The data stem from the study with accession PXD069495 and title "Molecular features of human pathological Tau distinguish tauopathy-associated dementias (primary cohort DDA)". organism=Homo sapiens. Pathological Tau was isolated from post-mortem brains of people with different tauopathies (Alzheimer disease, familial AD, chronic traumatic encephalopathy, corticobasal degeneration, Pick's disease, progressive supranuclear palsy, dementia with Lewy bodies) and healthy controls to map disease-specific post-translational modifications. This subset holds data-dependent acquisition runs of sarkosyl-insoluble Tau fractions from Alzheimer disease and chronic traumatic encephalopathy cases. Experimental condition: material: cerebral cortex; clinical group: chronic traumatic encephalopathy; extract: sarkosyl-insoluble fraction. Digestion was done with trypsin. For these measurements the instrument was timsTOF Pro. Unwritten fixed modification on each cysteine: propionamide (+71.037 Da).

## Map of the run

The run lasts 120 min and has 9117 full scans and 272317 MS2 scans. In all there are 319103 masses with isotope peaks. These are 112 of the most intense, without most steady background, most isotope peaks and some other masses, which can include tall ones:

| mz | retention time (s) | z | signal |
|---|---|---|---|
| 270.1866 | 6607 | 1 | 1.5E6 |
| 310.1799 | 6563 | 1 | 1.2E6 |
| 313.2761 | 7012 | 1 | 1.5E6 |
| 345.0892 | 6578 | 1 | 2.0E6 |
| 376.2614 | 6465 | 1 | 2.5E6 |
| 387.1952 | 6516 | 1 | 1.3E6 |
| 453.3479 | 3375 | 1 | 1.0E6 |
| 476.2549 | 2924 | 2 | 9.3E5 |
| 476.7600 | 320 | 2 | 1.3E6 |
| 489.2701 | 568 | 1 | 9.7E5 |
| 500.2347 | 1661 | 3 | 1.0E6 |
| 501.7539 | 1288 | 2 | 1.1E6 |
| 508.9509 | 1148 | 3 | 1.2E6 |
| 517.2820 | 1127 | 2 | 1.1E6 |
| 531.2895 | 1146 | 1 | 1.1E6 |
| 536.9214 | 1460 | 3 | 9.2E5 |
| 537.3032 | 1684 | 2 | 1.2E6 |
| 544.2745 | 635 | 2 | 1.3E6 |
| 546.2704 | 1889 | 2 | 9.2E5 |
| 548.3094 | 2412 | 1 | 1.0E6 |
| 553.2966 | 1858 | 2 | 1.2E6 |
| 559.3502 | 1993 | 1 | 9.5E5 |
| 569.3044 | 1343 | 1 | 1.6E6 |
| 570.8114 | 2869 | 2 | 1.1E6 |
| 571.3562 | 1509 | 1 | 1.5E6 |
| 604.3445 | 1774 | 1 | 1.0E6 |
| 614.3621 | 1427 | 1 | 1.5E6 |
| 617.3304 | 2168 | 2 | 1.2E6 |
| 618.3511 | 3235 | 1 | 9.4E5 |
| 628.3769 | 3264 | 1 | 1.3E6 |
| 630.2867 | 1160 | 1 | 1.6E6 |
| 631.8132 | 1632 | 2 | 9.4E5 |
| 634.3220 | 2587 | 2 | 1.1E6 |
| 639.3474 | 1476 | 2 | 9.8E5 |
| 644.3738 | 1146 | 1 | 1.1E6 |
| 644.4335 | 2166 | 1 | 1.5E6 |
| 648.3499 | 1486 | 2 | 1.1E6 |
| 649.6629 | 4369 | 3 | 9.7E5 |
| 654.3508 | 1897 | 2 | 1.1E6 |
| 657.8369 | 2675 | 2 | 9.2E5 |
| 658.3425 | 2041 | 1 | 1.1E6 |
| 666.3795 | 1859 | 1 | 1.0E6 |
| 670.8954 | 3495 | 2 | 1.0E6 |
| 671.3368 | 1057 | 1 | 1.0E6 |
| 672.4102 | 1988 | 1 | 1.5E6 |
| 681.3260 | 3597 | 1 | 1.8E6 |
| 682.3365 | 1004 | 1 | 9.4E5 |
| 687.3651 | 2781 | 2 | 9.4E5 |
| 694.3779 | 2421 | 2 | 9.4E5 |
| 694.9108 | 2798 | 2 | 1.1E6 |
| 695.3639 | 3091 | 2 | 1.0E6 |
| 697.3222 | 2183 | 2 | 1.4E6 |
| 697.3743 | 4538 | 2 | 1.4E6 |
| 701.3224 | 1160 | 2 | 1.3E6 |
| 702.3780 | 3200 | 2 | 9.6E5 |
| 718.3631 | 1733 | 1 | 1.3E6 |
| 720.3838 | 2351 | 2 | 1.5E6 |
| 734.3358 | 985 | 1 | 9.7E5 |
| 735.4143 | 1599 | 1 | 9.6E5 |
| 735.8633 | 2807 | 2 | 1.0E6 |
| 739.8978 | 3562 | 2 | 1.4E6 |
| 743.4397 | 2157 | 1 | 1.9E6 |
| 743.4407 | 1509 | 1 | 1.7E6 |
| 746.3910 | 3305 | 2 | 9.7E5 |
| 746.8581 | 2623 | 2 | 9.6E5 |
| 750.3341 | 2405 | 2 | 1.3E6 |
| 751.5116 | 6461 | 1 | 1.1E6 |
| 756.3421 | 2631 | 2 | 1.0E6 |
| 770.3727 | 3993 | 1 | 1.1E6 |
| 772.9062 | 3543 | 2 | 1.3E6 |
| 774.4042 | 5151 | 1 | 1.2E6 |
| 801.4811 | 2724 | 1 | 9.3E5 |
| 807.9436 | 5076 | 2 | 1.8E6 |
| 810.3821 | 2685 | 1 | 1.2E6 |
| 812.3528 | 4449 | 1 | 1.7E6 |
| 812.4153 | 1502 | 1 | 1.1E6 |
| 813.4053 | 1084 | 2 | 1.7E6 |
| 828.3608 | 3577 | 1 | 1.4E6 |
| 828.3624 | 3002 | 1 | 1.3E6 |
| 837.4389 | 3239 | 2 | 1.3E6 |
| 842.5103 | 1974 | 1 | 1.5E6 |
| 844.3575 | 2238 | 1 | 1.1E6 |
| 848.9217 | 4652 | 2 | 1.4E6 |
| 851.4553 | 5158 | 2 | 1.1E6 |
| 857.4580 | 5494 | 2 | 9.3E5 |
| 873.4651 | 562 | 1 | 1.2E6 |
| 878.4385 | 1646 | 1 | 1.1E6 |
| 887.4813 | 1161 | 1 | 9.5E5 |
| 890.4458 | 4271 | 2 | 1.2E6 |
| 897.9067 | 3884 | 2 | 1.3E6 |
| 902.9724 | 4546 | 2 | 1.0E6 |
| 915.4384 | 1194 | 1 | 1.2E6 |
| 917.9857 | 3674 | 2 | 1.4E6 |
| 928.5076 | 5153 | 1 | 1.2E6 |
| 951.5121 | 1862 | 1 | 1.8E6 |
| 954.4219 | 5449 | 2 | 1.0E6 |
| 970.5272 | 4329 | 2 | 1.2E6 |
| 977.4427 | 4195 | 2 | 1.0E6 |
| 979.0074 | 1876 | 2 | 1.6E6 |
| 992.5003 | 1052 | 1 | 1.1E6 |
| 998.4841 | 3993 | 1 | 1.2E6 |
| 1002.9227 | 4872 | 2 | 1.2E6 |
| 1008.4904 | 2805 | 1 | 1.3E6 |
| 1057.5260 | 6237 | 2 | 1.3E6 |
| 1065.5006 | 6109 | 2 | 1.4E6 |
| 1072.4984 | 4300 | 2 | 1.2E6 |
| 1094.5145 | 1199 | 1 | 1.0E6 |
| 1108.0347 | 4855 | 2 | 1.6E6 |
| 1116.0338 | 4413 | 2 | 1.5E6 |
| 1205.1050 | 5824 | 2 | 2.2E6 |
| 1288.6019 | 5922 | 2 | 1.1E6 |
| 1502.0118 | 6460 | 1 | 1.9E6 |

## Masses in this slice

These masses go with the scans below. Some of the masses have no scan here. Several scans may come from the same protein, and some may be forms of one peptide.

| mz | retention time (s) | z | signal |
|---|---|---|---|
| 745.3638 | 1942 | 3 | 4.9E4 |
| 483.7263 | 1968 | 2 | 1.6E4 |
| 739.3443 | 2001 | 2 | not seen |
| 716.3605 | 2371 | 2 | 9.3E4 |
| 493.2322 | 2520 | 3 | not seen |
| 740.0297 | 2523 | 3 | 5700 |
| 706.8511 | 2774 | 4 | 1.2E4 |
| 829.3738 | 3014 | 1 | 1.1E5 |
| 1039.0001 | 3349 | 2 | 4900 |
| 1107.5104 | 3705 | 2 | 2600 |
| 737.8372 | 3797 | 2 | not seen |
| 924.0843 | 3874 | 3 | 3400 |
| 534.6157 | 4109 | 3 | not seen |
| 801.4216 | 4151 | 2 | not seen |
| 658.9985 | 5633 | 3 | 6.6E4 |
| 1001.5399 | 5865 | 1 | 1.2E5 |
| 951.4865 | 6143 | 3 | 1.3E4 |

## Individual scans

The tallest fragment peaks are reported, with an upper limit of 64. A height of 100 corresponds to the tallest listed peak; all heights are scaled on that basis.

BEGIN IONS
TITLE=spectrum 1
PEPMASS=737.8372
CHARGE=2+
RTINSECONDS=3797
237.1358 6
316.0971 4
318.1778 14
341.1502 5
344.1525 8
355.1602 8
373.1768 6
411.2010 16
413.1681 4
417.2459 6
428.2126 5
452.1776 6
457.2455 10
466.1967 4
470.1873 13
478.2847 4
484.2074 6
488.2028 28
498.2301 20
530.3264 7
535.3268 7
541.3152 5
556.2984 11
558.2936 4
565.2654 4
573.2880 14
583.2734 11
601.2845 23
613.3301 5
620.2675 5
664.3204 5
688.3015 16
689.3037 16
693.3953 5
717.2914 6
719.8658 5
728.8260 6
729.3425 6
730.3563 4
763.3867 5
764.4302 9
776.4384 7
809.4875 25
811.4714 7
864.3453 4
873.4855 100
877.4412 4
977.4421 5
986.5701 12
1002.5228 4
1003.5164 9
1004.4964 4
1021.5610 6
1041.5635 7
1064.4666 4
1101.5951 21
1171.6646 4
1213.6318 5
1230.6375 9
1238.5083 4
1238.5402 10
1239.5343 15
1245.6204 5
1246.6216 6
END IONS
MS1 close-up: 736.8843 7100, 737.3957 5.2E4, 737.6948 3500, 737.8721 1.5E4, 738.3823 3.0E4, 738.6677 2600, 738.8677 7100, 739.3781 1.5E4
Leading candidate: not identified
Some peaks fit a peptide that may have been co-isolated: GSVEDIPVM[Oxidation]LVGNK (2+), giving y3 318.1778, y4 417.2459, y5 530.3264, b6 601.2845, y7 776.4384, y8 873.4855, y9 986.5701, y10 1101.5951, y11 1230.6375

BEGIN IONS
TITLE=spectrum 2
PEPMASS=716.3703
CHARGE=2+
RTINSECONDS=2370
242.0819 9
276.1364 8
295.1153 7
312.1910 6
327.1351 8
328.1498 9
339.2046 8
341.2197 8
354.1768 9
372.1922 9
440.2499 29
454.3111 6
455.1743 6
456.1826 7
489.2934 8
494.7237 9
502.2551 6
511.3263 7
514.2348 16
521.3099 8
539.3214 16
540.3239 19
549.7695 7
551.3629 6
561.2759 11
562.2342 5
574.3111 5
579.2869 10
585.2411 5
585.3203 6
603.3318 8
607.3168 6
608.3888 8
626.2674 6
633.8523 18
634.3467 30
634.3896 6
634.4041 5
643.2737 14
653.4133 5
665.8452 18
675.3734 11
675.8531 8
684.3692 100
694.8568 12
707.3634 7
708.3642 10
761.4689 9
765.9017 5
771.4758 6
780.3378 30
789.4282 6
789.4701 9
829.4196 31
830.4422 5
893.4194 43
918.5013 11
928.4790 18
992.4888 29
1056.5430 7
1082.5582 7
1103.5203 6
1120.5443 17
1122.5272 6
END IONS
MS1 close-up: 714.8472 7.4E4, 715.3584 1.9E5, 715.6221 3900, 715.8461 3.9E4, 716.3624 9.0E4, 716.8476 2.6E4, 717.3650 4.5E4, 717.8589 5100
Leading candidate: TPIQVLHEYGM[Oxidation]K - 0.99
Source protein: Interferon-inducible double-stranded RNA-dependent protein kinase activator A (PRKRA, O75569)
What each peak is: y2-H2O 276.1364, b3 312.1910, internal PIQ 339.2046, internal IQV 341.2197, b4 440.2499, a5 511.3263, y4 514.2348, b5-H2O 521.3099, b5 539.3214, b10-NH3(2+) 561.2759, b6-H2O 634.3896, y5 643.2737, y11(2+) 665.8452, parent-CH4SO(2+) 684.3692, parent-H2O(2+) 707.3634, a7 761.4689, y6 780.3378, b7 789.4701, y7-CH4SO 829.4196, y7 893.4194, b8 918.5013, y8 992.4888, y9-CH4SO 1056.5430, y9-NH3 1103.5203, y9 1120.5443

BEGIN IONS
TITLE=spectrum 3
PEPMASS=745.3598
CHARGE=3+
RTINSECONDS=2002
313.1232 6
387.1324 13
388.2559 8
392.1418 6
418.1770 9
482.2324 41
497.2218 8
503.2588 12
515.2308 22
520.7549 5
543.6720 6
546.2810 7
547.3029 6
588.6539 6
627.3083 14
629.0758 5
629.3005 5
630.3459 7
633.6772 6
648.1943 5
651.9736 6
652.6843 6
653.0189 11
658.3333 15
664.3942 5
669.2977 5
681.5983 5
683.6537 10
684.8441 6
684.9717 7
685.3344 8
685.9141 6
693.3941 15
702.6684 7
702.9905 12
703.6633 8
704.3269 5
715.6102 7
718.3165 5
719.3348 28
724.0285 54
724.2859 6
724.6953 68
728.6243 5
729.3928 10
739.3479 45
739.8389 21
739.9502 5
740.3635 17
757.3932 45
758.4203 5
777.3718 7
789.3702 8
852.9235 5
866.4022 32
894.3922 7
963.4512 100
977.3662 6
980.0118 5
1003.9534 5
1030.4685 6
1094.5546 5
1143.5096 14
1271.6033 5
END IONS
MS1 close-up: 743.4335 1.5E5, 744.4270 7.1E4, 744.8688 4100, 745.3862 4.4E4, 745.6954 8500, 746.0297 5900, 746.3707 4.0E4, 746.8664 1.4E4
Leading candidate: KGPVM[Oxidation]EVPCDKPFSEEQAR - 0.90
Source protein: Calcium/calmodulin-dependent protein kinase kinase 1 (CAMKK1, Q8N5S9)
What each peak is: internal PCD 387.1324, internal CDK 418.1770, y8(2+) 482.2324, y4 503.2588, internal PCDK 515.2308, y9(2+) 546.2810, b11-H2O(2+) 627.3083, b6 658.3333, y17(3+) 683.6537, b12(2+) 684.8441, b7-CH4SO 693.3941, y6 719.3348, parent-CH4SO(3+) 724.0285, y12(2+) 739.3479, b7-NH3 740.3635, b7 757.3932, y7 866.4022, y8 963.4512, b18(2+) 1030.4685, b10 1143.5096, b11 1271.6033

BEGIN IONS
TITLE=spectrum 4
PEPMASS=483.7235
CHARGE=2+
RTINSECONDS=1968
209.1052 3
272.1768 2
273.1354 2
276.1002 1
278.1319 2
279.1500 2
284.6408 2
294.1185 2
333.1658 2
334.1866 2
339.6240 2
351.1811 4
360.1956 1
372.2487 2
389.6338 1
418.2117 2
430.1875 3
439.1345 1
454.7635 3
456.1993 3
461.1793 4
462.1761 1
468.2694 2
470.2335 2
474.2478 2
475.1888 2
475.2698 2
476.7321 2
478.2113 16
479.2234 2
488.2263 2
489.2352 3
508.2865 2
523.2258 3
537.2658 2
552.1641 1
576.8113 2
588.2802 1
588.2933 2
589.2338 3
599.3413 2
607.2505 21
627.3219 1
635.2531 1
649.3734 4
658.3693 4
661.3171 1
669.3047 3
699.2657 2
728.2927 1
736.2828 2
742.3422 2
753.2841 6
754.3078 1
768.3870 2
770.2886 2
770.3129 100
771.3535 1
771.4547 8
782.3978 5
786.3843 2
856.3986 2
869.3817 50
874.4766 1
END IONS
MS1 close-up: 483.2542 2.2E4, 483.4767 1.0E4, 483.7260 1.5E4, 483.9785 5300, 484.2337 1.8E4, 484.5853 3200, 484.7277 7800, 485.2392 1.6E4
Leading candidate: PVYECER - 0.95
Source protein: Interferon-inducible double-stranded RNA-dependent protein kinase activator A (PRKRA, O75569)
What each peak is: b3 360.1956, y3-NH3 461.1793, y3 478.2113, b4 489.2352, y4-H2O 589.2338, y4 607.2505, y5-NH3 753.2841, y5 770.3129, y6 869.3817

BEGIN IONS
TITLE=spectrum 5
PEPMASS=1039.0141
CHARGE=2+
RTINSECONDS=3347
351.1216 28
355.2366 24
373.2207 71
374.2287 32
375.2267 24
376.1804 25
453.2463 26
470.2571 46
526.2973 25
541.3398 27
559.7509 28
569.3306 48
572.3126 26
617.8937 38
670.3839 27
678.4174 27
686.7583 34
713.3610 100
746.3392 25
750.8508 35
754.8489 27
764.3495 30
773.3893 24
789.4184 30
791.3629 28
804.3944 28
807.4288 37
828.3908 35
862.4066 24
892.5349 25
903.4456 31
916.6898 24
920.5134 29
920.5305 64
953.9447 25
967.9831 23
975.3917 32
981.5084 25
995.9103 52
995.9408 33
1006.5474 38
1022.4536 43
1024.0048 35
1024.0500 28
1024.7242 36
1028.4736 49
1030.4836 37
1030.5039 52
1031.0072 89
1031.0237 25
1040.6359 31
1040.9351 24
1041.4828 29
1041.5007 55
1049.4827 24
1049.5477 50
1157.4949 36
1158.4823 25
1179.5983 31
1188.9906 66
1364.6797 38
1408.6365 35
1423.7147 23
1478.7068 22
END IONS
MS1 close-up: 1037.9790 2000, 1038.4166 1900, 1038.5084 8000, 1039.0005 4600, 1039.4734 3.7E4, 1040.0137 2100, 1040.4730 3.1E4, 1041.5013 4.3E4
Leading candidate: VAAIDVTHLEEADGGPEPTR - 0.99
Source protein: Calcium/calmodulin-dependent protein kinase kinase 1 (CAMKK1, Q8N5S9)
What each peak is: b4 355.2366, y3 373.2207, b5 470.2571, a6 541.3398, b6 569.3306, b7 670.3839, y7 713.3610, y14-NH3(2+) 746.3392, y14(2+) 754.8489, b8-H2O 789.4184, y15(2+) 804.3944, b8 807.4288, y8 828.3908, b9 920.5134, y18(2+) 953.9447, y10 1028.4736, parent-NH3(2+) 1030.5039, parent-NH3(2+) isotope 1031.0072, b10 1049.5477, y11 1157.4949, b13 1364.6797, b15 1478.7068

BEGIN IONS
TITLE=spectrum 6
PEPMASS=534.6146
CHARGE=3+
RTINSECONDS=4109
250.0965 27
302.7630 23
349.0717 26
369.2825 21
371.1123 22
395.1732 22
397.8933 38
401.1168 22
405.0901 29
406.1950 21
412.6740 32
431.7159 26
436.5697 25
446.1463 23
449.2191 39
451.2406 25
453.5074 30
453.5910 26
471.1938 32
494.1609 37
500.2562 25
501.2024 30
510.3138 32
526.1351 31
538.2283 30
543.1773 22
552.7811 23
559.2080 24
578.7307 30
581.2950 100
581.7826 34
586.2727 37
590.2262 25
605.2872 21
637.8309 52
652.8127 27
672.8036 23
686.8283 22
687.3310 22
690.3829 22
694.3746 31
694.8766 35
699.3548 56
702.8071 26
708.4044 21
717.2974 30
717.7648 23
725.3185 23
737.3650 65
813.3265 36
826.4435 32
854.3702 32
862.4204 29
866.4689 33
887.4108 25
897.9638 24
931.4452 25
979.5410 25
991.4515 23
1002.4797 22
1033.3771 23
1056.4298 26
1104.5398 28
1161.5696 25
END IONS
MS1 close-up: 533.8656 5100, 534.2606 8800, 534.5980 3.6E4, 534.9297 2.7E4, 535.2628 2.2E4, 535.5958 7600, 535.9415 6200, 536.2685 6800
Leading candidate: DVILGLEYLHCQK - 0.99
Source protein: Calcium/calmodulin-dependent protein kinase kinase 1 (CAMKK1, Q8N5S9)
What each peak is: internal LEY 406.1950, y6(2+) 431.7159, y3 449.2191, y8(2+) 552.7811, y9(2+) 581.2950, y4 586.2727, y10(2+) 637.8309, y11(2+) 694.3746, y11(2+) isotope 694.8766, y5 699.3548, y6 862.4204, y7 991.4515, y8 1104.5398, y9 1161.5696

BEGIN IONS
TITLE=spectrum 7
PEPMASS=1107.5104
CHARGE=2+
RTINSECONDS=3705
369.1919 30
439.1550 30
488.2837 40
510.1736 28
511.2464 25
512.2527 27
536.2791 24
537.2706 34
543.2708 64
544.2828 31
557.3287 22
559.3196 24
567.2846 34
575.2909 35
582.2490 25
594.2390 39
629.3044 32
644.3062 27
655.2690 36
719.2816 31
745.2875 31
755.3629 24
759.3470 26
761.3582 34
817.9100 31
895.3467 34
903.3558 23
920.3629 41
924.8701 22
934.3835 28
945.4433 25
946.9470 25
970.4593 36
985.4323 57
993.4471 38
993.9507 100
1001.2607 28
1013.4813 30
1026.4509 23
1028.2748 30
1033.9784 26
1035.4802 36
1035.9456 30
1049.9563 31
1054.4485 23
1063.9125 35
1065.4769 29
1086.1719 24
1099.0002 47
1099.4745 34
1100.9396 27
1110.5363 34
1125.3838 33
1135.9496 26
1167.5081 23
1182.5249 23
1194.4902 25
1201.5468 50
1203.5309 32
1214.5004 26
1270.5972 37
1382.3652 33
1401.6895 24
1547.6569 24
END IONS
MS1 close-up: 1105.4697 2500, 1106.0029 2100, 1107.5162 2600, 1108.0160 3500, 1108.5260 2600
Leading candidate: LDPQTLDTEQQWDTPCPR - 0.90
Source protein: Olfactomedin-like protein 3 (OLFML3, Q9NRN5)
What each peak is: b5-H2O 537.2706, y4 543.2708, y6 759.3470, y16(2+) 993.4471, b9 1013.4813, parent-NH3(2+) 1099.0002, y9 1201.5468

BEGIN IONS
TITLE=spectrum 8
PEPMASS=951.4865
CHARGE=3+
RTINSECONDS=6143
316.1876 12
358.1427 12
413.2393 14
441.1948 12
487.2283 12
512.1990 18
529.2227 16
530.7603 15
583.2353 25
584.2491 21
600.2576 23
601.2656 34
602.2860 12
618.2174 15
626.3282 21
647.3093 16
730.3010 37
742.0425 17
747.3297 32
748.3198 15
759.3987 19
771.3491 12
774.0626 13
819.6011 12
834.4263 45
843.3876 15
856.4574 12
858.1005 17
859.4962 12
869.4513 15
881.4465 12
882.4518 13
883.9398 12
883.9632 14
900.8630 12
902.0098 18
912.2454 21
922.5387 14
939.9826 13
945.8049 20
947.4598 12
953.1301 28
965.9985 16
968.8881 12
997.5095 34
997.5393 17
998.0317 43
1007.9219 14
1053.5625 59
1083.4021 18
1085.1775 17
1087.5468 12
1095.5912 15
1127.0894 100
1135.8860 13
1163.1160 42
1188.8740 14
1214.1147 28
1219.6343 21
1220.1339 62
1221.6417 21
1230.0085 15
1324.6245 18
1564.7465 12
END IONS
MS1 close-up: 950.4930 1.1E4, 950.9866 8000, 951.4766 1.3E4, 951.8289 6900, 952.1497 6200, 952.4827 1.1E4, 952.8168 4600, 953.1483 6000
Leading candidate: GDLENAFLNLVQCIQNKPLYFADR - 0.90
Source protein: Annexin A2 (ANXA2, P07355)
What each peak is: b5-NH3 512.1990, b5 529.2227, b6-NH3 583.2353, b6 600.2576, y10(2+) 626.3282, b7-NH3 730.3010, b7 747.3297, b8-NH3 843.3876, y7 881.4465, y7 isotope 882.4518, y15(2+) 939.9826, parent-NH3(3+) 945.8049, y17(2+) 1053.5625, b10 1087.5468, y18(2+) 1127.0894, y20(2+) 1219.6343

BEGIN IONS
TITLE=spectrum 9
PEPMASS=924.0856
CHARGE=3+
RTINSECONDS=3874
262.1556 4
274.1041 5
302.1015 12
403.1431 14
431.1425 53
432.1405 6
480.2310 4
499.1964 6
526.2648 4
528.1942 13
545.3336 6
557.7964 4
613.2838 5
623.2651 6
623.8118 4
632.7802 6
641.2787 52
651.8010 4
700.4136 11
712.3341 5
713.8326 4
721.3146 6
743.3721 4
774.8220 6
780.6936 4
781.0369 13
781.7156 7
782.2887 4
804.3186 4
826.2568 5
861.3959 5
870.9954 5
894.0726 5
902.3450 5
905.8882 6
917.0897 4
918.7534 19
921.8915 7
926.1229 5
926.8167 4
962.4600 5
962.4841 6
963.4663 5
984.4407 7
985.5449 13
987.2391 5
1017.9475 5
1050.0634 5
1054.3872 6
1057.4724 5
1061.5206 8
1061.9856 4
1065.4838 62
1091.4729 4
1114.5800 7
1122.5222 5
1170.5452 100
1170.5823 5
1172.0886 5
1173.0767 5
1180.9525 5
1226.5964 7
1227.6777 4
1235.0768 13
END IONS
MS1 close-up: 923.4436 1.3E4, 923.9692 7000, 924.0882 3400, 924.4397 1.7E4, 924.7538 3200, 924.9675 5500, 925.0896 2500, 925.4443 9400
Leading candidate: N[Deamidated]GEEPLPSEEEHCSVVEVTEEEVK - 0.85
Source protein: Calcium/calmodulin-dependent protein kinase kinase 1 (CAMKK1, Q8N5S9)
What each peak is: a3 274.1041, b3 302.1015, b4 431.1425, b5 528.1942, a6 613.2838, b6-H2O 623.2651, b6 641.2787, b7-NH3 721.3146, y8 962.4600, y8 isotope 963.4663, y9 1061.5206, y18(2+) 1065.4838, y20(2+) 1170.5452, y21(2+) 1235.0768

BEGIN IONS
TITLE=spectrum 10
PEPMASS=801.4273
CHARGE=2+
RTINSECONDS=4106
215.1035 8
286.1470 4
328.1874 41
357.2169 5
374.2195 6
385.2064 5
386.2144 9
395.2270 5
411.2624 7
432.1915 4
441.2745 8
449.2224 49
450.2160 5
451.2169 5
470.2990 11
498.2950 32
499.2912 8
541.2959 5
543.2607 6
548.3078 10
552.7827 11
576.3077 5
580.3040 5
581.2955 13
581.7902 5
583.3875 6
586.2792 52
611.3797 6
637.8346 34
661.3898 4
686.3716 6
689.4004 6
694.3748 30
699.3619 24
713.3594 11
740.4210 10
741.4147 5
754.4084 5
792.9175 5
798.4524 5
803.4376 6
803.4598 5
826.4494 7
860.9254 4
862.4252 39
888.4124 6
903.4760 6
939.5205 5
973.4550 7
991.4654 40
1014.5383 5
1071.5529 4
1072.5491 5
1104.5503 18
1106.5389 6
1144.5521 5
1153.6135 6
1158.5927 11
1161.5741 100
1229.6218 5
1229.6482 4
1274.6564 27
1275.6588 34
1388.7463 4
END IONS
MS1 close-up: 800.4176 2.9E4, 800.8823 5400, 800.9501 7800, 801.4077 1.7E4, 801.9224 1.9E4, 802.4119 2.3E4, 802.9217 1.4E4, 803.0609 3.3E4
The same neutral mass as scan 6, in a different charge state and at about the same time. Shared peaks include scan 6's y6, y7, y8, y8(2+), y9, y9(2+), y10(2+) and y11(2+).
Leading candidate: DVILGLEYLHCQK - 0.99
Source protein: Calcium/calmodulin-dependent protein kinase kinase 1 (CAMKK1, Q8N5S9)
What each peak is: b2 215.1035, b3 328.1874, y3-NH3 432.1915, b4 441.2745, y3 449.2224, a5 470.2990, b5 498.2950, internal EYLH 543.2607, y8(2+) 552.7827, y9(2+) 581.2955, y4 586.2792, b6 611.3797, y10(2+) 637.8346, y11(2+) 694.3748, y5 699.3619, b7 740.4210, parent-NH3(2+) 792.9175, y6 862.4252, b8 903.4760, y7-H2O 973.4550, y7 991.4654, y8 1104.5503, y9-NH3 1144.5521, b10 1153.6135, y9 1161.5741, y10 1274.6564, y10 isotope 1275.6588

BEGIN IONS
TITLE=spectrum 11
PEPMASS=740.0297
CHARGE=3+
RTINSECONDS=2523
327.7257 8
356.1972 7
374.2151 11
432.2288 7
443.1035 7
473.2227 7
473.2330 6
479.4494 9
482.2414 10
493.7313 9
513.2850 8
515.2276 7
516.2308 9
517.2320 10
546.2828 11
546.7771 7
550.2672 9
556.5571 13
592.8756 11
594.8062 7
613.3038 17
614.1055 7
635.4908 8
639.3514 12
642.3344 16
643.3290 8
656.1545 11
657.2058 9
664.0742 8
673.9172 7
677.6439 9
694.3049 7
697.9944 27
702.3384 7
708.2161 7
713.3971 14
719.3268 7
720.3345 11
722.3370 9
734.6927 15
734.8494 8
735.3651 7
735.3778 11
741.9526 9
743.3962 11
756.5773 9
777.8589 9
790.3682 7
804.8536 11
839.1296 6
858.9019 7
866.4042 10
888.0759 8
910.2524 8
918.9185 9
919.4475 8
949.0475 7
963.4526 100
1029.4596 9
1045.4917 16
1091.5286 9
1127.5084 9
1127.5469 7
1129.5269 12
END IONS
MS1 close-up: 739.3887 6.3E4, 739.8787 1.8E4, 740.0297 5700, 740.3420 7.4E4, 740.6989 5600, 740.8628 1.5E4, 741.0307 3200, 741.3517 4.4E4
Compared with scan 3, the neutral mass is about 15.99 Da lighter. Recurring here: that scan's y6, y7, y8 and y9(2+). Moved by the same mass: that scan's b6 to 642.3344, b10 to 1127.5084.
Leading candidate: KGPVMEVPCDKPFSEEQAR - 0.99
Source protein: Calcium/calmodulin-dependent protein kinase kinase 1 (CAMKK1, Q8N5S9)
What each peak is: y3 374.2151, y8-H2O(2+) 473.2227, b5 513.2850, internal PCDK 515.2276, y9(2+) 546.2828, b6 642.3344, y6 719.3268, y7 866.4042, y15(2+) 918.9185, y8 963.4526, y18(2+) 1045.4917, y9 1091.5286, b10 1127.5084

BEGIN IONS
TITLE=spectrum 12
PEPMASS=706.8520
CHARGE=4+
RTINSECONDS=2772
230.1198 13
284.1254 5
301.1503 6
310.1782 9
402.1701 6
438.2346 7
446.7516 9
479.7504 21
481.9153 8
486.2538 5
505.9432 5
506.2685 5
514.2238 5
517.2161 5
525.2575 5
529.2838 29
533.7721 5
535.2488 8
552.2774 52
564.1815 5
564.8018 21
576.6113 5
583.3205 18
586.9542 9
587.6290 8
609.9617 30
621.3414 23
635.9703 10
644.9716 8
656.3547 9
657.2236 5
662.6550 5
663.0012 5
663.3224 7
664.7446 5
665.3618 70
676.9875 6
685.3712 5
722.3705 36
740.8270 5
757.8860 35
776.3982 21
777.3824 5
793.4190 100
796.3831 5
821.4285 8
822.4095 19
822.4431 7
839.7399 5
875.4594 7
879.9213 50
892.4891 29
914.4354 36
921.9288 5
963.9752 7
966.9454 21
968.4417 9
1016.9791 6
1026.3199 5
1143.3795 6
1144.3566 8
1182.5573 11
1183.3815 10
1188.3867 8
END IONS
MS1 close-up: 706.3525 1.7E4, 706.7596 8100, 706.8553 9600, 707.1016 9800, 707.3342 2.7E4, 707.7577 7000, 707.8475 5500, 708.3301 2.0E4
Leading candidate: RPTIESHHVAISDAEDCVQLNQYK - 0.99
Source protein: Calcium/calmodulin-dependent protein kinase kinase 1 (CAMKK1, Q8N5S9)
What each peak is: y2 310.1782, y3 438.2346, y7(2+) 446.7516, b8(2+) 479.7504, b13(3+) 481.9153, y8-NH3(2+) 525.2575, b9(2+) 529.2838, y8(2+) 533.7721, y4-NH3 535.2488, y4 552.2774, b10(2+) 564.8018, b16(3+) 586.9542, b11(2+) 621.3414, b17(3+) 644.9716, y5 665.3618, b13(2+) 722.3705, b14(2+) 757.8860, y6-NH3 776.3982, y6 793.4190, b21(3+) 796.3831, b7 821.4285, b15(2+) 822.4095, y7-NH3 875.4594, b16(2+) 879.9213, y7 892.4891, b17(2+) 966.9454

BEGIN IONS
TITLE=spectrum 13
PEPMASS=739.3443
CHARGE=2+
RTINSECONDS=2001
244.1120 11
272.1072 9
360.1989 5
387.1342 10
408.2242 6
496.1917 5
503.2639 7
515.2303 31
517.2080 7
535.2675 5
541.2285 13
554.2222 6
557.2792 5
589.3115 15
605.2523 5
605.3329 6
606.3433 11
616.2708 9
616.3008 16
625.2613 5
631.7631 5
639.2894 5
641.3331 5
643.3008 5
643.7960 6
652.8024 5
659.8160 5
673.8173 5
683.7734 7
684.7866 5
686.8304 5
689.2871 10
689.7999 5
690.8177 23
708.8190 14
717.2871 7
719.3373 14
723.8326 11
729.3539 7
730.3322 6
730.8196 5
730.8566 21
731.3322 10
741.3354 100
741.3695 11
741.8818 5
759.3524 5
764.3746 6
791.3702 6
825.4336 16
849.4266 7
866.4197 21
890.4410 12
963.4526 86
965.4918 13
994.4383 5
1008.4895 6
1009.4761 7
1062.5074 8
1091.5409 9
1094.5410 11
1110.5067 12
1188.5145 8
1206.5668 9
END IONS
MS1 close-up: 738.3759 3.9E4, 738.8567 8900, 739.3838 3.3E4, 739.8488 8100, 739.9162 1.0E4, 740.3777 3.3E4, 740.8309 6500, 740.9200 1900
Compared with scan 11, the neutral mass is about 740.39 Da lighter. Recurring here: that scan's y6, y8 and y9.
Leading candidate: PCDKPFSEEQAR - 0.99
Source protein: Calcium/calmodulin-dependent protein kinase kinase 1 (CAMKK1, Q8N5S9)
What each peak is: a2 244.1120, b2 272.1072, b3 387.1342, y4 503.2639, b4 515.2303, y11(2+) 690.8177, y6 719.3373, parent-H2O(2+) 730.3322, parent-NH3(2+) 730.8196, b6-H2O 741.3354, b6 759.3524, y8 963.4526, y9 1091.5409, y10 1206.5668

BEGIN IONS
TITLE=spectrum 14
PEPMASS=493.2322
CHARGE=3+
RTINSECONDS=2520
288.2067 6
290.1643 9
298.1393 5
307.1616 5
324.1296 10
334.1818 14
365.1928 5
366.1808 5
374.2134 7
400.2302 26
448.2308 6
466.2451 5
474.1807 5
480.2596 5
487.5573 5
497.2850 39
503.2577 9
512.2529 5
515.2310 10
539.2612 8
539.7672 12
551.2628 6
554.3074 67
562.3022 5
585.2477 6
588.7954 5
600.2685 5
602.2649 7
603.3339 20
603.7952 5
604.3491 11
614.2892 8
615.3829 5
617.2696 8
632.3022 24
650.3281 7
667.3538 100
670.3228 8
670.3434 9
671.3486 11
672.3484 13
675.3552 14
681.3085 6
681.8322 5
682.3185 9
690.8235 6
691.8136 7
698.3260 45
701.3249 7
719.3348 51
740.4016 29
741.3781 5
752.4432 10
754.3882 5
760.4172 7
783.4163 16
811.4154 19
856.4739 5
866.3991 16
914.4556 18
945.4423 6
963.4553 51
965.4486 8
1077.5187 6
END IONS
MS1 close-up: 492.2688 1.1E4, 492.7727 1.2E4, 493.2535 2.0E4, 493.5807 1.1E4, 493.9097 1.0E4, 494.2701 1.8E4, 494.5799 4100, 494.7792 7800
Same neutral mass as scan 13, in a different charge state, but 9 min later. Recurring here: that scan's b4, y4, y6, y8 and y11(2+).
Leading candidate: PCDKPFSEEQAR - 0.99
Source protein: Calcium/calmodulin-dependent protein kinase kinase 1 (CAMKK1, Q8N5S9)
What each peak is: y3 374.2134, parent-NH3(3+) 487.5573, y4 503.2577, b4 515.2310, y10(2+) 603.7952, y5-H2O 614.2892, y5 632.3022, y11(2+) 690.8235, y6-H2O 701.3249, y6 719.3348, y7 866.3991, y8-H2O 945.4423, y8 963.4553

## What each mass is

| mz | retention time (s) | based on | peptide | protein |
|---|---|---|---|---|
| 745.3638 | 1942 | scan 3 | KGPVM[Oxidation]EVPCDKPFSEEQAR | CAMKK1 |
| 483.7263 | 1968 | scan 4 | PVYECER | PRKRA |
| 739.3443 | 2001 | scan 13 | PCDKPFSEEQAR | CAMKK1 |
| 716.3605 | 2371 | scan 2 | TPIQVLHEYGM[Oxidation]K | PRKRA |
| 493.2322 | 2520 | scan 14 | PCDKPFSEEQAR | CAMKK1 |
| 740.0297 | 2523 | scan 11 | KGPVMEVPCDKPFSEEQAR | CAMKK1 |
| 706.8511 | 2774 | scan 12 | RPTIESHHVAISDAEDCVQLNQYK | CAMKK1 |
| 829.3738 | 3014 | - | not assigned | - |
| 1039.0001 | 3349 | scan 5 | VAAIDVTHLEEADGGPEPTR | CAMKK1 |
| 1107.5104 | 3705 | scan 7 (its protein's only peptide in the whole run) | LDPQTLDTEQQWDTPCPR | OLFML3 (rests on one peptide) |
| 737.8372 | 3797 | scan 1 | not assigned | - |
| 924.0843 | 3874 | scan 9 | N[Deamidated]GEEPLPSEEEHCSVVEVTEEEVK | CAMKK1 |
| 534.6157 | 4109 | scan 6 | DVILGLEYLHCQK | CAMKK1 |
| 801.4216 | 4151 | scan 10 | DVILGLEYLHCQK | CAMKK1 |
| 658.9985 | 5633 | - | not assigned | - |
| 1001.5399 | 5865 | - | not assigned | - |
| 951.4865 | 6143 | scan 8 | GDLENAFLNLVQCIQNKPLYFADR | ANXA2 |

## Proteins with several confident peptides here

- Scans 2 and 4: 2 peptides of Interferon-inducible double-stranded RNA-dependent protein kinase activator A (PRKRA, O75569). These scans cover residues 34-45 and 50-56 of its 313 residues.
- Scans 3, 5, 6, 9, 10, 11, 12, 13 and 14: 6 peptides of Calcium/calmodulin-dependent protein kinase kinase 1 (CAMKK1, Q8N5S9). These scans cover residues 20-39, 106-129, 235-253, 258-270 and 412-435 of its 505 residues.